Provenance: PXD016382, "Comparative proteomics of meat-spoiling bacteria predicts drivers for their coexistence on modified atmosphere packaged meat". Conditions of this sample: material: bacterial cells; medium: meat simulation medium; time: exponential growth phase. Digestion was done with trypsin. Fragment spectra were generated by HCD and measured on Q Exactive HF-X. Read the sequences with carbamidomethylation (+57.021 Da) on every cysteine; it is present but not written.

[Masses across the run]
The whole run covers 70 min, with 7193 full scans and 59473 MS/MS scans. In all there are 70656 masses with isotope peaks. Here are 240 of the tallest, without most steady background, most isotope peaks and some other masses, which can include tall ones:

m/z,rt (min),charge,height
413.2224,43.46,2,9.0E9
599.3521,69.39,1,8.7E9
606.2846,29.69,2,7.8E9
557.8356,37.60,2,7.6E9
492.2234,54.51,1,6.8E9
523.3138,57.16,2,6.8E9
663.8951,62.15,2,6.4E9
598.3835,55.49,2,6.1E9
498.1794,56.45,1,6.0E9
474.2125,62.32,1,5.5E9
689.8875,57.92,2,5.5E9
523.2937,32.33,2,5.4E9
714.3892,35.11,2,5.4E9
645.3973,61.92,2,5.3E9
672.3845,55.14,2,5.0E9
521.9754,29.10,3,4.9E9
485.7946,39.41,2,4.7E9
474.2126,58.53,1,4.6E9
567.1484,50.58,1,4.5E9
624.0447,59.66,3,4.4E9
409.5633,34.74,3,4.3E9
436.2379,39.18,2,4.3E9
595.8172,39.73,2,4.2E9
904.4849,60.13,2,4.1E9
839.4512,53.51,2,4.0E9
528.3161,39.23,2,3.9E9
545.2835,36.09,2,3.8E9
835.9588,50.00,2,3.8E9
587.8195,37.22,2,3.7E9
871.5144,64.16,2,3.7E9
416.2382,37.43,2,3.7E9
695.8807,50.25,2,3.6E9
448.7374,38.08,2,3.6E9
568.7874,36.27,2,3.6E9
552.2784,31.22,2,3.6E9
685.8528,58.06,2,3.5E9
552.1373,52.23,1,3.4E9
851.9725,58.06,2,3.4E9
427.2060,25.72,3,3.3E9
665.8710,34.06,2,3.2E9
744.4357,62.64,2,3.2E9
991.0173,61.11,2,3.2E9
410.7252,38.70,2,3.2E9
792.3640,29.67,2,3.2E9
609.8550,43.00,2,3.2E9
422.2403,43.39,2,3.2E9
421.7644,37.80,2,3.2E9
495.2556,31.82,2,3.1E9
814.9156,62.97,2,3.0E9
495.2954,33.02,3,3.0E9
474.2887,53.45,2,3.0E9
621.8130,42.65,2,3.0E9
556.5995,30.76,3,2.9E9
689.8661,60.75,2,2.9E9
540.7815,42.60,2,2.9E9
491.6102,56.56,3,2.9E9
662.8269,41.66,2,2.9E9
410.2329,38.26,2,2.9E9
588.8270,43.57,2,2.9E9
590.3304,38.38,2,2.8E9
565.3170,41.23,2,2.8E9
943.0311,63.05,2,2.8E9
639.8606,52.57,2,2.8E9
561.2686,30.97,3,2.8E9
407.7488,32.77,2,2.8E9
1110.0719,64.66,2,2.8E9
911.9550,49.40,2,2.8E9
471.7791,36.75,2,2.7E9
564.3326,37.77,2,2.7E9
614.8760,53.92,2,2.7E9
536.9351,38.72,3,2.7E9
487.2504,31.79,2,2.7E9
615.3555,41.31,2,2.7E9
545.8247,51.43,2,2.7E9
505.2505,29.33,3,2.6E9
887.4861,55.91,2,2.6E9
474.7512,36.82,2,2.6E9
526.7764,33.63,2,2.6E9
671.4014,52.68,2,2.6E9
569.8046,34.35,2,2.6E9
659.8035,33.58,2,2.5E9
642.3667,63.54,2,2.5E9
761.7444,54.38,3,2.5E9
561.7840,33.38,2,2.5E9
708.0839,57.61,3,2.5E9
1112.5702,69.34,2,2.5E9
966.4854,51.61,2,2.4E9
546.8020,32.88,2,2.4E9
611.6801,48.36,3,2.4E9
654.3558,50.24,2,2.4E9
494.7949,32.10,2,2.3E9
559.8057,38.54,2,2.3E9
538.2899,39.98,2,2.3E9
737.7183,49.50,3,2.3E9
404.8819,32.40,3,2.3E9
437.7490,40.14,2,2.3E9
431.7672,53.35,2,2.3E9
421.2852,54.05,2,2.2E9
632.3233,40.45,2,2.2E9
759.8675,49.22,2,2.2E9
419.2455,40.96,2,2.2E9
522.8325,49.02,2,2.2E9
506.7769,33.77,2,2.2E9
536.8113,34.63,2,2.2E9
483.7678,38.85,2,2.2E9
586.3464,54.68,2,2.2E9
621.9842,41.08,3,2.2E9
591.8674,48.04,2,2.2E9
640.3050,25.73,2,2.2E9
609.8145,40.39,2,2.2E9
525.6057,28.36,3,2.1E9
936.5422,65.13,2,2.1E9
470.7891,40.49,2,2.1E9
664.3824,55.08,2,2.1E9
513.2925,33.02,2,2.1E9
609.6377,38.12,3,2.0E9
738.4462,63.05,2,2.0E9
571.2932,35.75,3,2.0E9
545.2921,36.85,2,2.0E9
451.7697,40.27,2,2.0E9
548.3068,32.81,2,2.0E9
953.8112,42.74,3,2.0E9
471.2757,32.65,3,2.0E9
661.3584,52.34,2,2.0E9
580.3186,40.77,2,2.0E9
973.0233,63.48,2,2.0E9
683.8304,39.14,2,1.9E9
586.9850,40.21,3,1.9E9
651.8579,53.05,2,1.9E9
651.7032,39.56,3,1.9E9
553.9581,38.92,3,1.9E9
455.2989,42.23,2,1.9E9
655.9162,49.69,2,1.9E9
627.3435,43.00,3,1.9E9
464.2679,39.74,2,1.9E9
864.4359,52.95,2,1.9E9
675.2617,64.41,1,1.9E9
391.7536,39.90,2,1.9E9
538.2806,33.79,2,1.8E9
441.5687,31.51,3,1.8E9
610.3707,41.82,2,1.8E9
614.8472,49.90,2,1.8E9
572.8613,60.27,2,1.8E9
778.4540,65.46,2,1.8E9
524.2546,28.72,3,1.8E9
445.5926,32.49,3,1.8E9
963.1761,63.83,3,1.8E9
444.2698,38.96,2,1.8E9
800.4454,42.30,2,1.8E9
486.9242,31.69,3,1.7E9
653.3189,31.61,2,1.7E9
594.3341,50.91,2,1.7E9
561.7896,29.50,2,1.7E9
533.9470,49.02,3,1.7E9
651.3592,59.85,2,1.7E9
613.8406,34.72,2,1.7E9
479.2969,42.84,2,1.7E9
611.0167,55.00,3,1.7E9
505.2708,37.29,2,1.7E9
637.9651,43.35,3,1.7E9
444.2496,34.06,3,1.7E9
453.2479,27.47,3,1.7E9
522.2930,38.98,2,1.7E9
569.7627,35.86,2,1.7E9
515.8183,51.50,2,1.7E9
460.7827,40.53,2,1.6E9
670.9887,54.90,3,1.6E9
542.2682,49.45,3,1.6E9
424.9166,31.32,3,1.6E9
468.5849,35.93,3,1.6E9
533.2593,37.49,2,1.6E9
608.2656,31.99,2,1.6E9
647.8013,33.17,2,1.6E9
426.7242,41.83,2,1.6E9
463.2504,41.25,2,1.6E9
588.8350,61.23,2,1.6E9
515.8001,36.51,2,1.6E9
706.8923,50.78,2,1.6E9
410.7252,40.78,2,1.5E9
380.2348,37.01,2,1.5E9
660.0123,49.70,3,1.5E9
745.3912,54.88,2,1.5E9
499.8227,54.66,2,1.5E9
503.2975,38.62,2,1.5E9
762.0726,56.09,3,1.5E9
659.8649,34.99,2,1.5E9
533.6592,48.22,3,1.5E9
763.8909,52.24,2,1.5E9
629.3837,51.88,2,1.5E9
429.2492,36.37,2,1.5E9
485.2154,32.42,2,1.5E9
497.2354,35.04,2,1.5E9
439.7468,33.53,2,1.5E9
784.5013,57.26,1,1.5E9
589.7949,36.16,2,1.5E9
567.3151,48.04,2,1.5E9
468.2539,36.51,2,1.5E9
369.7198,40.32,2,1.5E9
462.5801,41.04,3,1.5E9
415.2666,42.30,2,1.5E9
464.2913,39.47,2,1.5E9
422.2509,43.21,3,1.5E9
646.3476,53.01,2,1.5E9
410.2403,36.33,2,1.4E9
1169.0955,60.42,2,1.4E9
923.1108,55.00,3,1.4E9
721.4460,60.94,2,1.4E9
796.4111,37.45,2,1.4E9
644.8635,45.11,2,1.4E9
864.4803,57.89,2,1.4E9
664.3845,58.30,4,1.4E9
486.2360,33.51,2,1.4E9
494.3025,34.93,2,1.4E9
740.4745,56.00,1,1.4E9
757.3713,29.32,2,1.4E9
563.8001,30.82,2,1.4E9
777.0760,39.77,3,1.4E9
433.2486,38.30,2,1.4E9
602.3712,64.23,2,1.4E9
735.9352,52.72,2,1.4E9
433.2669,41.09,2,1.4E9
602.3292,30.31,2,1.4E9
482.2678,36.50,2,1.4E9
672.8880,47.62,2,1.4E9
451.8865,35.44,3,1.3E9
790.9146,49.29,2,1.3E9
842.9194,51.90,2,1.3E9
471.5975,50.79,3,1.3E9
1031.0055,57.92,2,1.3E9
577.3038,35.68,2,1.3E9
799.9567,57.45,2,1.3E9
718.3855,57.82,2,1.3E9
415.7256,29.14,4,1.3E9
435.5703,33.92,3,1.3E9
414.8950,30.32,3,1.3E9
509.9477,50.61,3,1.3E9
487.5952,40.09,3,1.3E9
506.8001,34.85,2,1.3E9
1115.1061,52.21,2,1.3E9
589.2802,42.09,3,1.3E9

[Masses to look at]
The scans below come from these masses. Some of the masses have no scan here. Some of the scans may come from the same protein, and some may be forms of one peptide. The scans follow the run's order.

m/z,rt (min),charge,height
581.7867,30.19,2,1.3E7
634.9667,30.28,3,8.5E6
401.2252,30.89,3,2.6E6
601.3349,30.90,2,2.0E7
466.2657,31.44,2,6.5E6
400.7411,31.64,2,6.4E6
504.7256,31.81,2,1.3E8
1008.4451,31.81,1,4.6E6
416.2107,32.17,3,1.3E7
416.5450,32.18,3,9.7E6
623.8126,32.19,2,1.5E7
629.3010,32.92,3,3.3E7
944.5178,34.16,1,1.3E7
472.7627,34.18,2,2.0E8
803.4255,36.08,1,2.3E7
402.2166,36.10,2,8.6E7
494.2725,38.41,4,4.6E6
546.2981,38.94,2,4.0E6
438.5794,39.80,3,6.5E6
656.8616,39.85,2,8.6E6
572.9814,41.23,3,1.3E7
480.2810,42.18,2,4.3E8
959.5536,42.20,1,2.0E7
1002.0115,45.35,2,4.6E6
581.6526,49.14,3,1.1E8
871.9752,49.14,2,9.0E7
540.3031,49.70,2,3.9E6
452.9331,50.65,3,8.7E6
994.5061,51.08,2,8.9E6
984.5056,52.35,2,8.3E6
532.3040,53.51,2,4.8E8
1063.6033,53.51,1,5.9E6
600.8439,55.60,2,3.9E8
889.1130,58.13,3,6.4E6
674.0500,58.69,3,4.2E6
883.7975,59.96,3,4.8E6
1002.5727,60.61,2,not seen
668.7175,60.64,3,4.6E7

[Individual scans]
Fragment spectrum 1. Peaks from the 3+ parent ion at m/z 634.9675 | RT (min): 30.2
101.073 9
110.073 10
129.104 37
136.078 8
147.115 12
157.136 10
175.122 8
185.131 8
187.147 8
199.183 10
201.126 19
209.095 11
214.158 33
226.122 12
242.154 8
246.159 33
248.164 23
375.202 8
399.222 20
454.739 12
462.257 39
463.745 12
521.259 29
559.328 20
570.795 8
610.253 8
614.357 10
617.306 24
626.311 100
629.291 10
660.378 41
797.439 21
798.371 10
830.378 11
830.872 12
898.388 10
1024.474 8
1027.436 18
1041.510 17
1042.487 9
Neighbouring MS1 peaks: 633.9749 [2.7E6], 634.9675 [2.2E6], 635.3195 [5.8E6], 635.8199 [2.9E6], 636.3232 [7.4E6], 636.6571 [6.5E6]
Candidate: NKEM(ox)TEDDLRNYETK isolated at M+1
ID confidence: 0.55
Source protein: Ribosome-recycling factor (frr, A0A2R8A0F8), if the peptide is right
What each peak is: 147.115 y1 +K | 248.164 y2 +T | 462.257 y7^2+ | 830.378 y13^2+ | 226.122 b2-NH3 | 136.078 immonium Y | 830.872 y13^2+ M+1

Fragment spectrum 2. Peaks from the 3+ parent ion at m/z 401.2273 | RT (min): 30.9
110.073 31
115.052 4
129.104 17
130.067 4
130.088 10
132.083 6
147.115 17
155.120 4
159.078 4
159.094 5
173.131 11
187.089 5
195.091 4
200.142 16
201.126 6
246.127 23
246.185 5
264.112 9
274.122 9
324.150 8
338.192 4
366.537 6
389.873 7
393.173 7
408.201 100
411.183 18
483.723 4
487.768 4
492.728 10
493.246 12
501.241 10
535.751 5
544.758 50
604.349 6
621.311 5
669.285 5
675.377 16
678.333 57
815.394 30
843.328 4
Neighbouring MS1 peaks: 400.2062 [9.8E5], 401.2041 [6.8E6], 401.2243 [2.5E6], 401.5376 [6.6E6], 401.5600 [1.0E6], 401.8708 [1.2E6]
Candidate: NIDAIAAEKEK
ID confidence: 0.90
Source protein: Ribosome-recycling factor (frr, A0A2R8A0F8)
What each peak is: 147.115 y1 +K | 675.377 y6 | 338.192 y6^2+ | 487.768 y9^2+ +DAI | 130.088 y1-NH3 | 130.067 y2-NH3^2+ | 200.142 a2

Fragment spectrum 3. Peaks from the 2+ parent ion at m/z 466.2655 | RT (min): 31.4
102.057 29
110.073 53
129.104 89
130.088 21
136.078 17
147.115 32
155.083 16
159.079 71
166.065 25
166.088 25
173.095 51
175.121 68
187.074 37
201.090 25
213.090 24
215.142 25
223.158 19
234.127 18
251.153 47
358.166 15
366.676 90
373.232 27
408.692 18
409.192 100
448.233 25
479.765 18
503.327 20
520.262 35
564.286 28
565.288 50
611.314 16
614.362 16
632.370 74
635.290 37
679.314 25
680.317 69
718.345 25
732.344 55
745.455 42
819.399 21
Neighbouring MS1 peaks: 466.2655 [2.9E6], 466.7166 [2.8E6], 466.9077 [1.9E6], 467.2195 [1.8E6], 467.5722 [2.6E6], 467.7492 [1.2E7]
Candidate: DAIEDLKK
ID confidence: 0.99
Source protein: Ribosome-recycling factor (frr, A0A2R8A0F8)
What each peak is: 147.115 y1 +K | 503.327 y4 +DLK | 632.370 y5 +E | 745.455 y6 +I | 373.232 y6^2+ | 187.074 b2 +DA | 129.104 y1-H2O | 130.088 y1-NH3 | 614.362 y5-H2O | 159.079 a2 | 358.166 internal IED | 102.057 immonium E

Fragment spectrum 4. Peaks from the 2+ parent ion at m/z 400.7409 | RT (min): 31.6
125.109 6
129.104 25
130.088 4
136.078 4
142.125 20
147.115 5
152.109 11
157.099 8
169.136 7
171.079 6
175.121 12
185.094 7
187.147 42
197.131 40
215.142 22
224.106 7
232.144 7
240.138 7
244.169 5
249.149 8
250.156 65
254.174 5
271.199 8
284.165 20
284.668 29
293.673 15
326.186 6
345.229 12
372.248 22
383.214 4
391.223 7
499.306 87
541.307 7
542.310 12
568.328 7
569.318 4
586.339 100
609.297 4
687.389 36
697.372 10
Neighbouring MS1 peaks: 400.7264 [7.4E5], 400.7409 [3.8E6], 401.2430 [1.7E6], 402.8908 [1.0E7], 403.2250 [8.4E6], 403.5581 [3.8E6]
Candidate: LTSPGIGR
ID confidence: 0.99
Source protein: Methionine gamma-lyase family protein (MX635_10735, A0AAW8RF83)
What each peak is: 175.121 y1 +R | 232.144 y2 +G | 345.229 y3 +I | 499.306 y5 +PG | 250.156 y5^2+ | 586.339 y6 +S | 293.673 y6^2+ | 687.389 y7 +T | 215.142 b2 +LT | 568.328 y6-H2O | 284.668 y6-H2O^2+ | 197.131 b2-H2O | 284.165 b3-H2O | 187.147 a2 | 157.099 internal SP-CO | 185.094 internal SP

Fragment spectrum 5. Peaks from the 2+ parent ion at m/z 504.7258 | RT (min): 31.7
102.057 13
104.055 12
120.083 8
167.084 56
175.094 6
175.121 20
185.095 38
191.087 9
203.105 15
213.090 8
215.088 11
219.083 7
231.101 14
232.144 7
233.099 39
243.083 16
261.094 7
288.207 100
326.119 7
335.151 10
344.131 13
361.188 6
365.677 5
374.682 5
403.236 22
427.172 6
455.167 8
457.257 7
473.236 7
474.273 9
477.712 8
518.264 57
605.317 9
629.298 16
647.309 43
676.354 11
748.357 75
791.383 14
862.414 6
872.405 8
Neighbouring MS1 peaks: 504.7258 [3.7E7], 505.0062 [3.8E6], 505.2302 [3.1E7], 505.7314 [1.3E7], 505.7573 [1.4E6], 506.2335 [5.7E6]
Candidate: EMTEDDLR
ID confidence: 0.99
Source protein: Ribosome-recycling factor (frr, A0A2R8A0F8)
What each peak is: 175.121 y1 +R | 288.207 y2 +L | 403.236 y3 +D | 518.264 y4 +D | 647.309 y5 +E | 748.357 y6 +T | 374.682 y6^2+ | 261.094 b2 +EM | 629.298 y5-H2O | 365.677 y6-H2O^2+ | 243.083 b2-H2O | 344.131 b3-H2O | 102.057 a1 | 233.099 a2 | 203.105 internal TE-CO | 213.090 internal TE-H2O | 231.101 internal TE | 104.055 immonium M
Likely co-fragmented peptide: M(ox)ADAMIEGR/2 at m/z 505.23, with 219.083 b2 | 232.144 y2 | 361.188 y3 | 474.273 y4 | 605.317 y5 | 676.354 y6 | 791.383 y7 | 862.414 y8

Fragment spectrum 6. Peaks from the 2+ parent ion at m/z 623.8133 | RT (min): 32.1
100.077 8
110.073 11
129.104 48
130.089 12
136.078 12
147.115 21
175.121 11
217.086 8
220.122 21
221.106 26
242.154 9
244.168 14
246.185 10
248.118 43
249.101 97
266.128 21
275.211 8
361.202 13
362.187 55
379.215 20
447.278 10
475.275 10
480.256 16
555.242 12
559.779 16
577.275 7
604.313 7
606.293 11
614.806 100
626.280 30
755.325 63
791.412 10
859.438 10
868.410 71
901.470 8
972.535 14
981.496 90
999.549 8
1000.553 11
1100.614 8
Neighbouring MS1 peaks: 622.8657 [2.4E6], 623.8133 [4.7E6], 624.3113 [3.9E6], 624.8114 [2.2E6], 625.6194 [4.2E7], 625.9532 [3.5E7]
Candidate: QHLIEACGYR
ID confidence: 0.99
Source protein: Methionine gamma-lyase family protein (MX635_10735, A0AAW8RF83)
What each peak is: 175.121 y1 +R | 555.242 y4 +CGY | 626.280 y5 +A | 755.325 y6 +E | 868.410 y7 +I | 981.496 y8 +L | 559.779 y9^2+ +H | 266.128 b2 +QH | 379.215 b3 +L | 248.118 b2-H2O | 249.101 b2-NH3 | 361.202 b3-H2O | 362.187 b3-NH3 | 475.275 b4-NH3 | 604.313 b5-NH3 | 614.806 precursor-H2O^2+ | 110.073 immonium H | 136.078 immonium Y

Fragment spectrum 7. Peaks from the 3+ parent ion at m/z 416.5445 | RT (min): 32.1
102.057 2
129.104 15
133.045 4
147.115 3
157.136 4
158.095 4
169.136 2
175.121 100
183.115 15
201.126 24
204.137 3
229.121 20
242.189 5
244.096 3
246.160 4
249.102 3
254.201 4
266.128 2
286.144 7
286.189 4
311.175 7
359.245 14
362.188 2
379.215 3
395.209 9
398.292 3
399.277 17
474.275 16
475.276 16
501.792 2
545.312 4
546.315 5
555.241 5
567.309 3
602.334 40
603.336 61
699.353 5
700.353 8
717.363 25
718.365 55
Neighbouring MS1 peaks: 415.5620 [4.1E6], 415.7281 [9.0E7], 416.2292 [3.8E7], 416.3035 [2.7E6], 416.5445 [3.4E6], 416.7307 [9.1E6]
Candidate: QHLIEACGYR isolated at M+1
ID confidence: 0.99
Source protein: Methionine gamma-lyase family protein (MX635_10735, A0AAW8RF83)
What each peak is: 175.121 y1 +R | 395.209 y3 +GY | 555.241 y4 +C | 266.128 b2 +QH | 379.215 b3 +L | 311.175 b5^2+ +IE | 158.095 y1-NH3 | 249.102 b2-NH3 | 362.188 b3-NH3 | 475.276 b4-NH3 | 603.336 b5-H2O | 102.057 immonium E | 133.045 immonium C(cam)

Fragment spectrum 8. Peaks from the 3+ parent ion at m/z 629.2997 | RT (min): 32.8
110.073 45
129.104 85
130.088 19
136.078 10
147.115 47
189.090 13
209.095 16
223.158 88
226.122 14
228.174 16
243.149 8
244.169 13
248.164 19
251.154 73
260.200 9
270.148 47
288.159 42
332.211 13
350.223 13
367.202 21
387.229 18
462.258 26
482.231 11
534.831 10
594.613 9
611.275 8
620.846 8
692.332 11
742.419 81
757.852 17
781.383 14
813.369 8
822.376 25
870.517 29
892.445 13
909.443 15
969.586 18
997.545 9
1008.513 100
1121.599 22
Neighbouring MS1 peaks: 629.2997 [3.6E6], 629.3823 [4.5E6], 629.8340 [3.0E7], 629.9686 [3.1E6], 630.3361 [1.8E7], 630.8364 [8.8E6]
Candidate: NKEMTEDDLRNYETK
ID confidence: 0.90
Source protein: Ribosome-recycling factor (frr, A0A2R8A0F8)
What each peak is: 147.115 y1 +K | 248.164 y2 +T | 462.258 y7^2+ | 692.332 y11^2+ | 757.852 y12^2+ +M | 822.376 y13^2+ +E | 243.149 b2 +NK | 129.104 y1-H2O | 130.088 y1-NH3 | 813.369 y13-H2O^2+ | 226.122 b2-NH3 | 136.078 immonium Y
Likely co-fragmented peptide: HIVQAVEDGYK/2 at m/z 629.83, with 251.154 b2 | 350.223 b3 | 367.202 y3 | 482.231 y4 | 611.275 y5 | 781.383 y7 | 909.443 y8 | 1008.513 y9 | 1121.599 y10

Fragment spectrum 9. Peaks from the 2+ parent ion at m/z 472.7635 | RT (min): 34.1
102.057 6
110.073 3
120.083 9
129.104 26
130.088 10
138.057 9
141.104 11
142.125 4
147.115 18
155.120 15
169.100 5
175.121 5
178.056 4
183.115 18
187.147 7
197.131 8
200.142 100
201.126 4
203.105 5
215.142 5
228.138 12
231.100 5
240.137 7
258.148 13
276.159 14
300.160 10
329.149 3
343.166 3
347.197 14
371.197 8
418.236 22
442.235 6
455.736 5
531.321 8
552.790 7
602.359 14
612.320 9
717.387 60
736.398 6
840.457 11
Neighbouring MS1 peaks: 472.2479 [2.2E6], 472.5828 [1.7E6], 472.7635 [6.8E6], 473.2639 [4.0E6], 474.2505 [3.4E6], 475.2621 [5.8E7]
Candidate: NIDAIAAEK
ID confidence: 0.99
Source protein: Ribosome-recycling factor (frr, A0A2R8A0F8)
What each peak is: 147.115 y1 +K | 276.159 y2 +E | 347.197 y3 +A | 418.236 y4 +A | 531.321 y5 +I | 602.359 y6 +A | 717.387 y7 +D | 228.138 b2 +NI | 343.166 b3 +D | 129.104 y1-H2O | 130.088 y1-NH3 | 258.148 y2-H2O | 200.142 a2 | 300.160 internal IDA | 371.197 internal DAIA | 102.057 immonium E

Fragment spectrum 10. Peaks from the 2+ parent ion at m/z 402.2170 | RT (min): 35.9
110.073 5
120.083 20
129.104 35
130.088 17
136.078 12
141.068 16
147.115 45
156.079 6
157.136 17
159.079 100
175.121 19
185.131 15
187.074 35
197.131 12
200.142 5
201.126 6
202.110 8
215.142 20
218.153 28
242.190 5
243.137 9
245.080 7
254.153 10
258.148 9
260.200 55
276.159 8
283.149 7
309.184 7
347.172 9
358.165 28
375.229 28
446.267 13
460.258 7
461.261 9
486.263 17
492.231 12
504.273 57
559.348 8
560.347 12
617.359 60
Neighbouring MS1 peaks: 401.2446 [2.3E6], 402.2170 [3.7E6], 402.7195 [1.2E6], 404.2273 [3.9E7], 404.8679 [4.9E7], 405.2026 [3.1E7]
Against scan 3, the neutral mass is about 128.10 Da lighter. The peaks in common include scan 3's b2 and y1. Moved by the same mass, divided by the ion's charge: scan 3's y4 to 375.229 (y3 here), y5 to 504.273 (y4 here), y6 to 617.359 (y5 here), y6^2+ to 309.184 (y5^2+ here).
Candidate: DAIEDLK
ID confidence: 0.99
Source protein: Ribosome-recycling factor (frr, A0A2R8A0F8)
What each peak is: 147.115 y1 +K | 260.200 y2 +L | 375.229 y3 +D | 504.273 y4 +E | 617.359 y5 +I | 309.184 y5^2+ | 187.074 b2 +DA | 129.104 y1-H2O | 130.088 y1-NH3 | 242.190 y2-H2O | 486.263 y4-H2O | 159.079 a2 | 157.136 internal AI-CO | 185.131 internal AI | 215.142 internal IE-CO | 243.137 internal IE | 245.080 internal ED | 358.165 internal IED

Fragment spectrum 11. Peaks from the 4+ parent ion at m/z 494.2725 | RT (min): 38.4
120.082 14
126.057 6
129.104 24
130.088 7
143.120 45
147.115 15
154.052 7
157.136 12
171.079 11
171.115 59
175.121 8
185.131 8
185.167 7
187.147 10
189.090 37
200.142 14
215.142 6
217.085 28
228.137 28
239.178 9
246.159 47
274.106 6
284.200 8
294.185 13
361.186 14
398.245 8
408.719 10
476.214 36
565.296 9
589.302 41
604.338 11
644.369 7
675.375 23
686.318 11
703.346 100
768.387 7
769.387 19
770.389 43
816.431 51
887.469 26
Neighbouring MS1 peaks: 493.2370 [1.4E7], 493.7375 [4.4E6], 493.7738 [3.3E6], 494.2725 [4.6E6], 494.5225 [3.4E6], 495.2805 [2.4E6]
Candidate: LTDESVKNIDAIAAEKEK
ID confidence: 0.60
Source protein: Ribosome-recycling factor (frr, A0A2R8A0F8), if the peptide is right
What each peak is: 147.115 y1 +K | 604.338 y5 | 675.375 y6 +A | 215.142 b2 +LT | 130.088 y1-NH3 | 187.147 a2

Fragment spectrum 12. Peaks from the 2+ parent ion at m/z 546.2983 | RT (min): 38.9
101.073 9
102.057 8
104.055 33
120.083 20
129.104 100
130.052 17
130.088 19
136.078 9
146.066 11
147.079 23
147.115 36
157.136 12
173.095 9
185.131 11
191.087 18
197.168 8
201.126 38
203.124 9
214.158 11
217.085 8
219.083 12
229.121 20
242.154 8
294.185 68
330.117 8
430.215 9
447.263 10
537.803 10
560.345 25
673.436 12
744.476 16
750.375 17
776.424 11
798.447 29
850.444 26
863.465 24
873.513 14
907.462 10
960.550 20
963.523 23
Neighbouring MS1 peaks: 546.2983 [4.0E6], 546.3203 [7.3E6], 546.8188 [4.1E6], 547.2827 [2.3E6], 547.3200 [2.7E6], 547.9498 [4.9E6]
Candidate: MSEAILQATK
ID confidence: 0.99
Source protein: Ribosome-recycling factor (frr, A0A2R8A0F8)
What each peak is: 147.115 y1 +K | 447.263 y4 +QAT | 560.345 y5 +L | 673.436 y6 +I | 744.476 y7 +A | 873.513 y8 +E | 960.550 y9 +S | 219.083 b2 +MS | 129.104 y1-H2O | 130.088 y1-NH3 | 330.117 b3-H2O | 191.087 a2 | 101.073 immonium Q | 102.057 immonium E | 104.055 immonium M

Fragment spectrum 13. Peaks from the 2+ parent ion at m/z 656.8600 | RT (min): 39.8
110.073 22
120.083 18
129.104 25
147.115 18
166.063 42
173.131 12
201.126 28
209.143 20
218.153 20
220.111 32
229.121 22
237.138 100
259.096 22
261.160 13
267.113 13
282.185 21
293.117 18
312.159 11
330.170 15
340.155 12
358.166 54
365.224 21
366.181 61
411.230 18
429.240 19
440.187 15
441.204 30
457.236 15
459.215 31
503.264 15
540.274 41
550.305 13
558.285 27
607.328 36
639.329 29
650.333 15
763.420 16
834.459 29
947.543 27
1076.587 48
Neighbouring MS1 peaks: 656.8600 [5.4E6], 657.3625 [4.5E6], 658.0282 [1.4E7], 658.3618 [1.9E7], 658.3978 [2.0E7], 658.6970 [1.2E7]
Candidate: VHEIALFNQNK
ID confidence: 0.90
Source protein: Methionine gamma-lyase family protein (MX635_10735, A0AAW8RF83)
What each peak is: 147.115 y1 +K | 261.160 y2 +N | 503.264 y4 +NQ | 650.333 y5 +F | 763.420 y6 +L | 834.459 y7 +A | 947.543 y8 +I | 1076.587 y9 +E | 607.328 y10^2+ +H | 237.138 b2 +VH | 366.181 b3 +E | 550.305 b5 +IA | 129.104 y1-H2O | 209.143 a2 | 267.113 internal HE | 110.073 immonium H | 120.083 immonium F

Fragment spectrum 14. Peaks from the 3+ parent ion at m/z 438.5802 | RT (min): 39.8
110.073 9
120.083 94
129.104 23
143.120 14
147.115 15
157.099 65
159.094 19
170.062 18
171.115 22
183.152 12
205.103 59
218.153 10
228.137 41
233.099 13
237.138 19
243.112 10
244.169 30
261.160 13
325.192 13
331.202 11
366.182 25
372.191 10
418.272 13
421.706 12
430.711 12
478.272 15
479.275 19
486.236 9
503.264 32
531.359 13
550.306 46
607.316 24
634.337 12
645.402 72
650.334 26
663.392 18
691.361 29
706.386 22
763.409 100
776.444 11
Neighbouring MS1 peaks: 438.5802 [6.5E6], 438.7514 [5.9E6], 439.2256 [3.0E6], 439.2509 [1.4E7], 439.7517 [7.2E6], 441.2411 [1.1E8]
Candidate: VHEIALFNQNK isolated at M+1
ID confidence: 0.99
Source protein: Methionine gamma-lyase family protein (MX635_10735, A0AAW8RF83)
What each peak is: 147.115 y1 +K | 261.160 y2 +N | 503.264 y4 +NQ | 650.334 y5 +F | 237.138 b2 +VH | 366.182 b3 +E | 550.306 b5 +IA | 663.392 b6 +L | 129.104 y1-H2O | 372.191 y3-NH3 | 486.236 y4-NH3 | 243.112 internal NQ | 110.073 immonium H | 120.083 immonium F

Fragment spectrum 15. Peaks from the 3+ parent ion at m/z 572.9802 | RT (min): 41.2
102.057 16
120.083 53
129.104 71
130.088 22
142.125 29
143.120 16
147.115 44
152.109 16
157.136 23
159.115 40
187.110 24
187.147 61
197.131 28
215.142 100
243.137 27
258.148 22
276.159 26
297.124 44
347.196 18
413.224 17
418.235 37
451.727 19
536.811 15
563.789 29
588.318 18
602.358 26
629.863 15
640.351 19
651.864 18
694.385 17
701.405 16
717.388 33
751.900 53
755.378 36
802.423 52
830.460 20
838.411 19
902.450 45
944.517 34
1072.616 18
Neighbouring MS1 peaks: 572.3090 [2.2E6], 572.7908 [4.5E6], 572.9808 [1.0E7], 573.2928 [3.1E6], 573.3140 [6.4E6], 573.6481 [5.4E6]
Against scan 9, this peptide measures about 772.41 Da heavier. Shared peaks include scan 9's y1, y2, y3, y4, y6 and y7.
Candidate: LTDESVKNIDAIAAEK
ID confidence: 0.99
Source protein: Ribosome-recycling factor (frr, A0A2R8A0F8)
What each peak is: 147.115 y1 +K | 276.159 y2 +E | 347.196 y3 +A | 418.235 y4 +A | 602.358 y6 +AI | 717.388 y7 +D | 944.517 y9 +NI | 1072.616 y10 +K | 536.811 y10^2+ | 629.863 y12^2+ +SV | 694.385 y13^2+ +E | 751.900 y14^2+ +D | 802.423 y15^2+ +T | 215.142 b2 +LT | 129.104 y1-H2O | 130.088 y1-NH3 | 258.148 y2-H2O | 197.131 b2-H2O | 187.147 a2 | 159.115 internal SV-CO | 187.110 internal SV | 102.057 immonium E

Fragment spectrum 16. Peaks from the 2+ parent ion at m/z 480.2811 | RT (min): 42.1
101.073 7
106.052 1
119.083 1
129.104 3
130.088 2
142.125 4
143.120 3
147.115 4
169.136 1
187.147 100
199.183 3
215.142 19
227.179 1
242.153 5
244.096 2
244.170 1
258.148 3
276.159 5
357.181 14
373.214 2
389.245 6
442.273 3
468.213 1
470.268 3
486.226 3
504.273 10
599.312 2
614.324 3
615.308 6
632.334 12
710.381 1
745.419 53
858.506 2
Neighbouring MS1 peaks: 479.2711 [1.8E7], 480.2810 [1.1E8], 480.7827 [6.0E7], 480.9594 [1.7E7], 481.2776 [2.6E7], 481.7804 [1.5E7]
Candidate: TIIQDIEK
ID confidence: 0.99
Source protein: Ribosome-recycling factor (frr, A0A2R8A0F8)
What each peak is: 147.115 y1 +K | 276.159 y2 +E | 389.245 y3 +I | 504.273 y4 +D | 632.334 y5 +Q | 745.419 y6 +I | 373.214 y6^2+ | 858.506 y7 +I | 215.142 b2 +TI | 129.104 y1-H2O | 130.088 y1-NH3 | 258.148 y2-H2O | 614.324 y5-H2O | 615.308 y5-NH3 | 187.147 a2 | 199.183 internal II-CO | 227.179 internal II | 242.153 internal IQ | 244.096 internal QD | 357.181 internal IQD | 470.268 internal IIQD | 486.226 internal QDIE | 101.073 immonium Q

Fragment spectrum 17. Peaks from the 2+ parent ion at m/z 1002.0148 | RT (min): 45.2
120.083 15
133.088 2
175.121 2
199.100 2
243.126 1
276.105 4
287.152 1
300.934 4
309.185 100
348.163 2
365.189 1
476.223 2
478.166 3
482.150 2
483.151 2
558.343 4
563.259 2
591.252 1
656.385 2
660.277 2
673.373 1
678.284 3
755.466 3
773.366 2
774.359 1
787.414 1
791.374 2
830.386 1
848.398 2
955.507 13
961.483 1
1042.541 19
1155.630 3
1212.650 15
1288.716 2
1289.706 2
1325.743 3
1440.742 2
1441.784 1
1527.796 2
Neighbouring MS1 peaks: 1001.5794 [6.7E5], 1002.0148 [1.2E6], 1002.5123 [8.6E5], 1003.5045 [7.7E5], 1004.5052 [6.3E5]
Candidate: SLM(ox)QSDIGISPANDGNVIR
ID confidence: 0.99
Source protein: Ribosome-recycling factor (frr, A0A2R8A0F8)
What each peak is: 175.121 y1 +R | 558.343 y5 | 673.373 y6 +D | 787.414 y7 +N | 955.507 y9 +PA | 1042.541 y10 +S | 1155.630 y11 +I | 1212.650 y12 +G | 1325.743 y13 +I | 1527.796 y15 +SD | 348.163 b3 +SLM(ox) | 476.223 b4 +Q | 563.259 b5 +S | 678.284 b6 +D | 791.374 b7 +I | 848.398 b8 +G | 961.483 b9 +I | 660.277 b6-H2O | 773.366 b7-H2O | 830.386 b8-H2O | 478.166 internal M(ox)QSD

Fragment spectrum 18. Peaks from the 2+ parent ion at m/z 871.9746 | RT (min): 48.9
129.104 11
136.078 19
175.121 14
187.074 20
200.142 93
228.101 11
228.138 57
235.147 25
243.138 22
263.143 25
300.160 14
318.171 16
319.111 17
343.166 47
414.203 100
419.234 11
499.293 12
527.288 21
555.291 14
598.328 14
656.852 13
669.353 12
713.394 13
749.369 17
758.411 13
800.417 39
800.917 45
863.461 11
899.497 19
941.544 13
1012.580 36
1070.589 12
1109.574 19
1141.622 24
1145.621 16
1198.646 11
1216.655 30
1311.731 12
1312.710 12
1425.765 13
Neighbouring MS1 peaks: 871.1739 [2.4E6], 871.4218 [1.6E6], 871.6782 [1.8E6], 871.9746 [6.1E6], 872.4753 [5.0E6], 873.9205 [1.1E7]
Relative to scan 9, this peptide measures about 798.42 Da heavier. Shared peaks include that scan's b2 and b3. Shifted by that mass: that scan's y3 to 1145.621 (y10 here), y4 to 1216.655 (y11 here).
Candidate: NIDAIAAEKEKEILEG
ID confidence: 0.99
Source protein: Ribosome-recycling factor (frr, A0A2R8A0F8)
What each peak is: 318.171 y3 +LEG | 1145.621 y10 | 1216.655 y11 +A | 758.411 y14^2+ +DAI | 228.138 b2 +NI | 343.166 b3 +D | 414.203 b4 +A | 527.288 b5 +I | 598.328 b6 +A | 656.852 b12^2+ | 1425.765 b13 +I | 713.394 b13^2+ | 187.074 y2-H2O | 300.160 y3-H2O | 800.417 y7-NH3 | 1198.646 y11-H2O | 1311.731 y12-H2O | 1312.710 y12-NH3 | 200.142 a2 | 499.293 a5 | 863.461 precursor-NH3^2+ | 243.138 internal EI

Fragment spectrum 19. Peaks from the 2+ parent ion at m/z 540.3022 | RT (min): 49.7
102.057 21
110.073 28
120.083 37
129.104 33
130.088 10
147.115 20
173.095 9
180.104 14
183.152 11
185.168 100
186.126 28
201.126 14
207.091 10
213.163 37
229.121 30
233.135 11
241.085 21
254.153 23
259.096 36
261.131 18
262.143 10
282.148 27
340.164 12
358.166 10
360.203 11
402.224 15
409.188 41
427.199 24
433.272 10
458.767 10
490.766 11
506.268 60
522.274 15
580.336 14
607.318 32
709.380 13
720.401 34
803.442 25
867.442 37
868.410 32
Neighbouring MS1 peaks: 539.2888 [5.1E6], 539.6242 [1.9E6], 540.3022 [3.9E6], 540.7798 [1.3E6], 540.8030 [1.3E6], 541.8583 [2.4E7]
Candidate: VLM(ox)ITPFDK
ID confidence: 0.99
Source protein: Ribosome-recycling factor (frr, A0A2R8A0F8)
What each peak is: 147.115 y1 +K | 262.143 y2 +D | 506.268 y4 +PF | 607.318 y5 +T | 720.401 y6 +I | 867.442 y7 +M(ox) | 490.766 y8^2+ +L | 213.163 b2 +VL | 360.203 b3 +M(ox) | 129.104 y1-H2O | 130.088 y1-NH3 | 803.442 y7-CH4SO | 458.767 y8-CH4SO^2+ | 185.168 a2 | 233.135 internal LM(ox)-CO | 261.131 internal LM(ox) | 120.083 immonium F

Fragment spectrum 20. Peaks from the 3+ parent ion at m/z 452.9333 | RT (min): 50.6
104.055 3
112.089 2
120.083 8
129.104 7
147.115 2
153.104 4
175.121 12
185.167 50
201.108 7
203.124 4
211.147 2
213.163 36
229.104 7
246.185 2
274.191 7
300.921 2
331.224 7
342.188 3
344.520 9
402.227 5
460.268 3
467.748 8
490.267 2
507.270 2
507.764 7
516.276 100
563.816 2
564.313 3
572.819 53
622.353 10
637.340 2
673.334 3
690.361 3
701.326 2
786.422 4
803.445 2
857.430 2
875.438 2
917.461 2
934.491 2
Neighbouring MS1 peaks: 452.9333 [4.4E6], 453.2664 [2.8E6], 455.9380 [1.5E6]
Candidate: LVIPMLTEERR
ID confidence: 0.99
Source protein: Ribosome-recycling factor (frr, A0A2R8A0F8)
What each peak is: 175.121 y1 +R | 331.224 y2 +R | 460.268 y3 +E | 690.361 y5 +TE | 803.445 y6 +L | 402.227 y6^2+ | 934.491 y7 +M | 467.748 y7^2+ | 516.276 y8^2+ +P | 344.520 y8^3+ | 572.819 y9^2+ +I | 622.353 y10^2+ +V | 213.163 b2 +LV | 673.334 y5-NH3 | 786.422 y6-NH3 | 917.461 y7-NH3 | 507.270 y8-H2O^2+ | 507.764 y8-NH3^2+ | 563.816 y9-H2O^2+ | 185.167 a2 | 201.108 internal PM-CO | 211.147 internal IP | 229.104 internal PM | 342.188 internal IPM | 701.326 internal PMLTEE | 104.055 immonium M | 112.089 immonium R-NH3 | 564.313 y9-H2O^2+ M+1

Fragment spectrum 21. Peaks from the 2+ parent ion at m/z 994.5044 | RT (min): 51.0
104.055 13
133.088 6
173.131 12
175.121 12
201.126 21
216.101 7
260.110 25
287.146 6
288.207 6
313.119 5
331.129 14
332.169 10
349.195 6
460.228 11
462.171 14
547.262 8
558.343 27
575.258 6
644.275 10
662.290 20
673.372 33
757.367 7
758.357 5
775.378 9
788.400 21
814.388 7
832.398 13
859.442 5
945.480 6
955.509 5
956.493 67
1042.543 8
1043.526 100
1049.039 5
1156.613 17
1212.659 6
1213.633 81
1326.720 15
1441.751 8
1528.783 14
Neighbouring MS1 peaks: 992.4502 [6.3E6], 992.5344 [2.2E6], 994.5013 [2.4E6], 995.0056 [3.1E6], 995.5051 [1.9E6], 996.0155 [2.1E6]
Compared with scan 17, this peptide measures about 15.02 Da lighter. Recurring here: scan 17's y1, y5 and y6.
Candidate: SLMQSDIGISPAN(deam)DGNVIR
ID confidence: 0.99
Source protein: Ribosome-recycling factor (frr, A0A2R8A0F8)
What each peak is: 175.121 y1 +R | 288.207 y2 +I | 558.343 y5 +GNV | 673.372 y6 +D | 788.400 y7 +N(deam) | 859.442 y8 +A | 956.493 y9 +P | 1043.526 y10 +S | 1156.613 y11 +I | 1213.633 y12 +G | 1326.720 y13 +I | 1441.751 y14 +D | 1528.783 y15 +S | 201.126 b2 +SL | 332.169 b3 +M | 460.228 b4 +Q | 547.262 b5 +S | 662.290 b6 +D | 775.378 b7 +I | 832.398 b8 +G | 945.480 b9 +I | 644.275 b6-H2O | 757.367 b7-H2O | 814.388 b8-H2O | 173.131 a2 | 216.101 internal QS | 260.110 internal MQ | 313.119 internal QSD-H2O | 331.129 internal QSD | 462.171 internal MQSD | 104.055 immonium M

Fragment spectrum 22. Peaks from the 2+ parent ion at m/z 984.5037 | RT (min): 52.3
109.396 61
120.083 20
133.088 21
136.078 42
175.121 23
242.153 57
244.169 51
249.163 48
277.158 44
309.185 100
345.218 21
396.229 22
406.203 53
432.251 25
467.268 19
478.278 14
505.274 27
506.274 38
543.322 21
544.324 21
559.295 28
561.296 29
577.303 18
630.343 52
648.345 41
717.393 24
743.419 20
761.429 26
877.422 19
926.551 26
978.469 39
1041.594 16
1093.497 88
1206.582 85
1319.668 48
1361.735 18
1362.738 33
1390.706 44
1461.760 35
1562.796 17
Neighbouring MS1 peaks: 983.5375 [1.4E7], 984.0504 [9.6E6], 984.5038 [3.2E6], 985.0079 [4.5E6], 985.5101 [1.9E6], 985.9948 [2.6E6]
Candidate: GAIYTAALLDTCGVESTPK isolated at M+1
ID confidence: 0.99
Source protein: Methionine gamma-lyase family protein (MX635_10735, A0AAW8RF83)
What each peak is: 244.169 y2 +PK | 345.218 y3 +T | 432.251 y4 +S | 561.296 y5 +E | 717.393 y7 +GV | 877.422 y8 +C | 978.469 y9 +T | 1093.497 y10 +D | 1206.582 y11 +L | 1319.668 y12 +L | 1390.706 y13 +A | 1562.796 y15 +TA | 242.153 b3 +GAI | 577.303 b6 +YTA | 648.345 b7 +A | 761.429 b8 +L | 559.295 b6-H2O | 743.419 b8-H2O | 249.163 internal IY-CO | 277.158 internal IY | 136.078 immonium Y

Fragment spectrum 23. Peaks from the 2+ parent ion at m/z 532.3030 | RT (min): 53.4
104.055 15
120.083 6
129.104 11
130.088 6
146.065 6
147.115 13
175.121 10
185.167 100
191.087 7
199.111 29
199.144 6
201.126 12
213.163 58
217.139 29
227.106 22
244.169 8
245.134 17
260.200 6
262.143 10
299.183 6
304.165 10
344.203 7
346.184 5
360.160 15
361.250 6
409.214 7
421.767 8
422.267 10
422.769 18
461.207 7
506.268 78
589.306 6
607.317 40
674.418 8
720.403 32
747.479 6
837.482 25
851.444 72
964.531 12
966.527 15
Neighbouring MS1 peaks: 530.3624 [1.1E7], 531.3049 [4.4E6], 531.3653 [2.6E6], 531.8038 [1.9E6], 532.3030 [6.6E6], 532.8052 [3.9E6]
Relative to scan 19, this peptide measures about 16.00 Da lighter. Shared peaks include that scan's b2, y1, y2, y4, y5 and y6. Moved by the same mass: scan 19's b3 to 344.203, y7 to 851.444.
Candidate: VLMITPFDK
ID confidence: 0.99
Source protein: Ribosome-recycling factor (frr, A0A2R8A0F8)
What each peak is: 147.115 y1 +K | 262.143 y2 +D | 409.214 y3 +F | 506.268 y4 +P | 607.317 y5 +T | 304.165 y5^2+ | 720.403 y6 +I | 851.444 y7 +M | 964.531 y8 +L | 213.163 b2 +VL | 344.203 b3 +M | 129.104 y1-H2O | 130.088 y1-NH3 | 589.306 y5-H2O | 185.167 a2 | 199.111 internal TP | 217.139 internal LM-CO | 245.134 internal LM | 346.184 internal MIT | 360.160 internal PFD | 461.207 internal TPFD | 104.055 immonium M | 120.083 immonium F

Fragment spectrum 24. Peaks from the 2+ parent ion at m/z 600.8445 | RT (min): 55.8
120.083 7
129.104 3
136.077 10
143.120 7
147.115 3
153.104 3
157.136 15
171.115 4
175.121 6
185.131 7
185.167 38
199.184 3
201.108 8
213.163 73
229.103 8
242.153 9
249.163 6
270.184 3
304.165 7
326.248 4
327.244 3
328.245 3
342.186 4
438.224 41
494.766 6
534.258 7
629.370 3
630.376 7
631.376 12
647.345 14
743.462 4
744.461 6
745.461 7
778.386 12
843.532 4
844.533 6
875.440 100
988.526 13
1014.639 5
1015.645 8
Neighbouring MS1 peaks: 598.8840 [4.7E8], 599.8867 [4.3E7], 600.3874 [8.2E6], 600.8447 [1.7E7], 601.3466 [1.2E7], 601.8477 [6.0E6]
Compared with scan 20, this peptide measures about 156.10 Da lighter. The peaks in common include scan 20's b2 and y1. Shifted by that mass, divided by the ion's charge: scan 20's y3 to 304.165 (y2 here), y5 to 534.258 (y4 here), y6 to 647.345 (y5 here), y7 to 778.386 (y6 here), y8^2+ to 438.224 (y7^2+ here).
Candidate: LVIPMLTEER
ID confidence: 0.99
Source protein: Ribosome-recycling factor (frr, A0A2R8A0F8)
What each peak is: 175.121 y1 +R | 304.165 y2 +E | 534.258 y4 +TE | 647.345 y5 +L | 778.386 y6 +M | 875.440 y7 +P | 438.224 y7^2+ | 988.526 y8 +I | 494.766 y8^2+ | 213.163 b2 +LV | 326.248 b3 +I | 185.167 a2 | 201.108 internal PM-CO | 229.103 internal PM | 342.186 internal IPM

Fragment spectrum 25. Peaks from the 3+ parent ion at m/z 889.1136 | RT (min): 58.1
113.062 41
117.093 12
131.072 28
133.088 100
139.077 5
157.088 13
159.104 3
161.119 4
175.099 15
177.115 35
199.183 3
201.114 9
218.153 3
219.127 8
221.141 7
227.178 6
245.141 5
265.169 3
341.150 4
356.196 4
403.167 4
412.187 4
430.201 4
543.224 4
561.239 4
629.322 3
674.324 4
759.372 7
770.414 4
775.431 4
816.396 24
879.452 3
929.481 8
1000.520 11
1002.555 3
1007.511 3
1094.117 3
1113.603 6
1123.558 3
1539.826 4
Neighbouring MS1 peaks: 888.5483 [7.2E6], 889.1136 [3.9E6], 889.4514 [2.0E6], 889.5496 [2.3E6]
Candidate: not identified

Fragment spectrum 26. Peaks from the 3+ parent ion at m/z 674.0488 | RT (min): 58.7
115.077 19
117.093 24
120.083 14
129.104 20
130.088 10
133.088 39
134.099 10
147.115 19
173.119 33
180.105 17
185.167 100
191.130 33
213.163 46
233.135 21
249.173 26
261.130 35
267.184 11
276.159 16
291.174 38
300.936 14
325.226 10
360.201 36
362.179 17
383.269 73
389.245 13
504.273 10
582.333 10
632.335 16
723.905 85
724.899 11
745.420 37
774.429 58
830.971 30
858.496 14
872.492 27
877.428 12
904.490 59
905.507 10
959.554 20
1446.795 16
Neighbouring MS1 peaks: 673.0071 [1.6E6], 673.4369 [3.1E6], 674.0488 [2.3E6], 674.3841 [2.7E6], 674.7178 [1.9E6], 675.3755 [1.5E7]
Relative to scan 19, this peptide measures about 940.53 Da heavier. Recurring here: scan 19's b2, b3 and y1. Shifted by that mass: that scan's y4 to 1446.795 (y12 here).
Candidate: VLM(ox)ITPFDKTIIQDIEK
ID confidence: 0.99
Source protein: Ribosome-recycling factor (frr, A0A2R8A0F8)
What each peak is: 147.115 y1 +K | 276.159 y2 +E | 389.245 y3 +I | 504.273 y4 +D | 632.335 y5 +Q | 745.420 y6 +I | 959.554 y8 +TI | 1446.795 y12 | 723.905 y12^2+ | 774.429 y13^2+ +T | 830.971 y14^2+ +I | 904.490 y15^2+ +M(ox) | 213.163 b2 +VL | 360.201 b3 +M(ox) | 129.104 y1-H2O | 130.088 y1-NH3 | 872.492 y15-CH4SO^2+ | 185.167 a2 | 233.135 internal LM(ox)-CO | 261.130 internal LM(ox) | 362.179 internal M(ox)IT | 120.083 immonium F

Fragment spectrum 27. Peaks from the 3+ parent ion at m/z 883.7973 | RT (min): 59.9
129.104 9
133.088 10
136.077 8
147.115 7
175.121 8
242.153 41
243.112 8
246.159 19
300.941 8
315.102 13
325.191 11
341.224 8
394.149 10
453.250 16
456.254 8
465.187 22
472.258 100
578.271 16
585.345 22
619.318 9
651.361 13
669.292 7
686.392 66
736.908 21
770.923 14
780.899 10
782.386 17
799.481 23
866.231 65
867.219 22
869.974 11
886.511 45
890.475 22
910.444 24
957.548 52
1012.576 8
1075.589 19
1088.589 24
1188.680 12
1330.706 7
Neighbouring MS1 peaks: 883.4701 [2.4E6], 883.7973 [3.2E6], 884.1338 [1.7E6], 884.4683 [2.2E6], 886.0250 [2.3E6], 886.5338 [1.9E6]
Candidate: IQVDYYGAPTPLNQMASITIPEAR isolated at M+1
ID confidence: 0.99
Source protein: Ribosome-recycling factor (frr, A0A2R8A0F8)
What each peak is: 175.121 y1 +R | 246.159 y2 +A | 472.258 y4 +PE | 585.345 y5 +I | 686.392 y6 +T | 799.481 y7 +I | 886.511 y8 +S | 957.548 y9 +A | 1088.589 y10 +M | 1330.706 y12 +NQ | 770.923 y14^2+ +PL | 869.974 y16^2+ +PT | 242.153 b2 +IQ | 341.224 b3 +V | 456.254 b4 +D | 619.318 b5 +Y | 782.386 b6 +Y | 910.444 b8 +GA | 243.112 internal NQ | 325.191 internal PLN | 453.250 internal PLNQ | 136.077 immonium Y

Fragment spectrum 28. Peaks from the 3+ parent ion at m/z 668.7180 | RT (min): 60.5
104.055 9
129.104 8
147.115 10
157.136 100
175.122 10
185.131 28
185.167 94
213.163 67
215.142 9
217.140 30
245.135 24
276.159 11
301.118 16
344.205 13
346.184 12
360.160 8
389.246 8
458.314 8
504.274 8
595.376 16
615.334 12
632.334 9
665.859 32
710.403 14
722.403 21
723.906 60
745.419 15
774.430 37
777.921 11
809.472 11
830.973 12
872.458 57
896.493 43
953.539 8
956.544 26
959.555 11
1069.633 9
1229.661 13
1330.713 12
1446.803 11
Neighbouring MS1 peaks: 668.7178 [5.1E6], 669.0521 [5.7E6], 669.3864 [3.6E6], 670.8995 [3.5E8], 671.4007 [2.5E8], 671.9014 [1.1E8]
Against scan 26, this peptide measures about 15.99 Da lighter. Recurring here: that scan's y4, y5, y6, y8, y12, y12^2+, y13^2+ and y14^2+. Shifted by that mass, divided by the ion's charge: scan 26's b3 to 344.205, y15^2+ to 896.493.
Candidate: VLMITPFDKTIIQDIEK
ID confidence: 0.99
Source protein: Ribosome-recycling factor (frr, A0A2R8A0F8)
What each peak is: 147.115 y1 +K | 276.159 y2 +E | 389.246 y3 +I | 504.274 y4 +D | 632.334 y5 +Q | 745.419 y6 +I | 959.555 y8 +TI | 1446.803 y12 | 723.906 y12^2+ | 774.430 y13^2+ +T | 830.973 y14^2+ +I | 896.493 y15^2+ +M | 213.163 b2 +VL | 344.205 b3 +M | 129.104 y1-H2O | 1069.633 y9-H2O | 185.167 a2 | 215.142 internal IT | 217.140 internal LM-CO | 245.135 internal LM | 346.184 internal MIT | 360.160 internal PFD | 104.055 immonium M

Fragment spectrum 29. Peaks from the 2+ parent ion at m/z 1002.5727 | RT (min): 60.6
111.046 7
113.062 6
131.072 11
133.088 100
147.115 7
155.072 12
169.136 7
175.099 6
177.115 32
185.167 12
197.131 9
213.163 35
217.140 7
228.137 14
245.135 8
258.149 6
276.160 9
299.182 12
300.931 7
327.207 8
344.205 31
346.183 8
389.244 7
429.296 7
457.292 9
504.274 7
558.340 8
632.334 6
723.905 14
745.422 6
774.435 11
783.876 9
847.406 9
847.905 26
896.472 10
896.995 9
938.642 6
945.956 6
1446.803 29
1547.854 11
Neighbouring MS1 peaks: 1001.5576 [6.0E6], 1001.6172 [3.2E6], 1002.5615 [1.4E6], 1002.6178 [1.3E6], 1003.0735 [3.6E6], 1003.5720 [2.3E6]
Same neutral mass as scan 28, in a different charge state and at about the same time. The peaks in common include that scan's y2, y3, y4, y5, y6, y12, y12^2+ and y13^2+.
Candidate: VLMITPFDKTIIQDIEK
ID confidence: 0.99
Source protein: Ribosome-recycling factor (frr, A0A2R8A0F8)
What each peak is: 147.115 y1 +K | 276.160 y2 +E | 389.244 y3 +I | 504.274 y4 +D | 632.334 y5 +Q | 745.422 y6 +I | 1446.803 y12 | 723.905 y12^2+ | 1547.854 y13 +T | 774.435 y13^2+ | 213.163 b2 +VL | 344.205 b3 +M | 457.292 b4 +I | 558.340 b5 +T | 258.149 y2-H2O | 185.167 a2 | 429.296 a4 | 217.140 internal LM-CO | 245.135 internal LM | 346.183 internal MIT

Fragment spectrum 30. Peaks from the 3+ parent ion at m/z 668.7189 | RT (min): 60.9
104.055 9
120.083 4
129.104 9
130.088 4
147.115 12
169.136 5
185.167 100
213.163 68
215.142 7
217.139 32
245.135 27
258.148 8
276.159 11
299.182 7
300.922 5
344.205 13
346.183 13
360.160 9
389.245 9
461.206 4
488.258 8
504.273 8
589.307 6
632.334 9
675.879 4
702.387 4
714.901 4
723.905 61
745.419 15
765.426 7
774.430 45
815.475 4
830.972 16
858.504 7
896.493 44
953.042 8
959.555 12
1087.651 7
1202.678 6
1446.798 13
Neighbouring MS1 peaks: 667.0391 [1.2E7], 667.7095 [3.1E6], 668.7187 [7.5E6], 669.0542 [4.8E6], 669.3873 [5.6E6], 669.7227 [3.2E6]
Same precursor as scan 28 and at about the same time. Recurring here: that scan's y5, y6, y8, y12, y12^2+, y13^2+, y14^2+ and y15^2+.
Candidate: VLMITPFDKTIIQDIEK
ID confidence: 0.99
Source protein: Ribosome-recycling factor (frr, A0A2R8A0F8)
What each peak is: 147.115 y1 +K | 276.159 y2 +E | 389.245 y3 +I | 504.273 y4 +D | 632.334 y5 +Q | 745.419 y6 +I | 858.504 y7 +I | 959.555 y8 +T | 1087.651 y9 +K | 1202.678 y10 +D | 1446.798 y12 +PF | 723.905 y12^2+ | 774.430 y13^2+ +T | 830.972 y14^2+ +I | 896.493 y15^2+ +M | 953.042 y16^2+ +L | 213.163 b2 +VL | 344.205 b3 +M | 129.104 y1-H2O | 130.088 y1-NH3 | 258.148 y2-H2O | 714.901 y12-H2O^2+ | 765.426 y13-H2O^2+ | 185.167 a2 | 215.142 internal IT | 217.139 internal LM-CO | 245.135 internal LM | 346.183 internal MIT | 360.160 internal PFD | 461.206 internal TPFD | 488.258 internal PFDK | 589.307 internal PFDKT | 702.387 internal PFDKTI | 104.055 immonium M | 120.083 immonium F

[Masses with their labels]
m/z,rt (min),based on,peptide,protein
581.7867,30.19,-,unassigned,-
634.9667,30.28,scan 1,NKEM(ox)TEDDLRNYETK isolated at M+1 (uncertain),"frr, if the peptide is right"
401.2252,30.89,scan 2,NIDAIAAEKEK,frr
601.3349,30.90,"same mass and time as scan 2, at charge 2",NIDAIAAEKEK,frr
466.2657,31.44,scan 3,DAIEDLKK,frr
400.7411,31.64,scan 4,LTSPGIGR,Methionine gamma-lyase family protein (A0AAW8RF83)
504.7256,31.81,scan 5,EMTEDDLR,frr
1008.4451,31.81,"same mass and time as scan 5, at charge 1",EMTEDDLR,frr
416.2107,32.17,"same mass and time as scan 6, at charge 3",QHLIEACGYR,Methionine gamma-lyase family protein (A0AAW8RF83)
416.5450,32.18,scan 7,QHLIEACGYR isolated at M+1,Methionine gamma-lyase family protein (A0AAW8RF83)
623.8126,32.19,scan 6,QHLIEACGYR,Methionine gamma-lyase family protein (A0AAW8RF83)
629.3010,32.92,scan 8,NKEMTEDDLRNYETK,frr
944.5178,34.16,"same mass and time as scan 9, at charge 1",NIDAIAAEK,frr
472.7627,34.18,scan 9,NIDAIAAEK,frr
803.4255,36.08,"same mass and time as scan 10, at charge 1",DAIEDLK,frr
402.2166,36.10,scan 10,DAIEDLK,frr
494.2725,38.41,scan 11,LTDESVKNIDAIAAEKEK (uncertain),"frr, if the peptide is right"
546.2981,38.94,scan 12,MSEAILQATK,frr
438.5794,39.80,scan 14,VHEIALFNQNK isolated at M+1,Methionine gamma-lyase family protein (A0AAW8RF83)
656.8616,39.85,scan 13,VHEIALFNQNK,Methionine gamma-lyase family protein (A0AAW8RF83)
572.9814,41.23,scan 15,LTDESVKNIDAIAAEK,frr
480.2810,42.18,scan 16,TIIQDIEK,frr
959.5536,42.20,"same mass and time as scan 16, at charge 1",TIIQDIEK,frr
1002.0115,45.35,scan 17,SLM(ox)QSDIGISPANDGNVIR,frr
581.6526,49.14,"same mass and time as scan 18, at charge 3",NIDAIAAEKEKEILEG,frr
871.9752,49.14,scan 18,NIDAIAAEKEKEILEG,frr
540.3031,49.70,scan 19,VLM(ox)ITPFDK,frr
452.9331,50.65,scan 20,LVIPMLTEERR,frr
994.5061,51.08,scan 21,SLMQSDIGISPAN(deam)DGNVIR,frr
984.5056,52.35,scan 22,GAIYTAALLDTCGVESTPK isolated at M+1,Methionine gamma-lyase family protein (A0AAW8RF83)
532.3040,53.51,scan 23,VLMITPFDK,frr
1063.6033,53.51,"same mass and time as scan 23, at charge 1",VLMITPFDK,frr
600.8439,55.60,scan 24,LVIPMLTEER,frr
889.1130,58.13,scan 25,unassigned,-
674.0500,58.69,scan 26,VLM(ox)ITPFDKTIIQDIEK,frr
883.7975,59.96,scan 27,IQVDYYGAPTPLNQMASITIPEAR isolated at M+1,frr
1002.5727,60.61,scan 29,VLMITPFDKTIIQDIEK,frr
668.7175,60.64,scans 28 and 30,VLMITPFDKTIIQDIEK,frr

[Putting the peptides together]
- Scans 2, 3, 5, 8, 9, 10, 12, 15, 16, 17, 18, 19, 20, 21, 23, 24, 26, 27, 28, 29 and 30: 16 peptides of Ribosome-recycling factor (frr, A0A2R8A0F8). These scans cover residues 1-10, 40-110, 134-141, 145-159 and 163-185 of its 185 residues. Scans 1 and 11 may belong here too.
- Scans 4, 6, 7, 13, 14 and 22: 4 peptides of Methionine gamma-lyase family protein (MX635_10735, A0AAW8RF83). These scans cover residues 29-39, 250-267 and 296-314 of its 416 residues.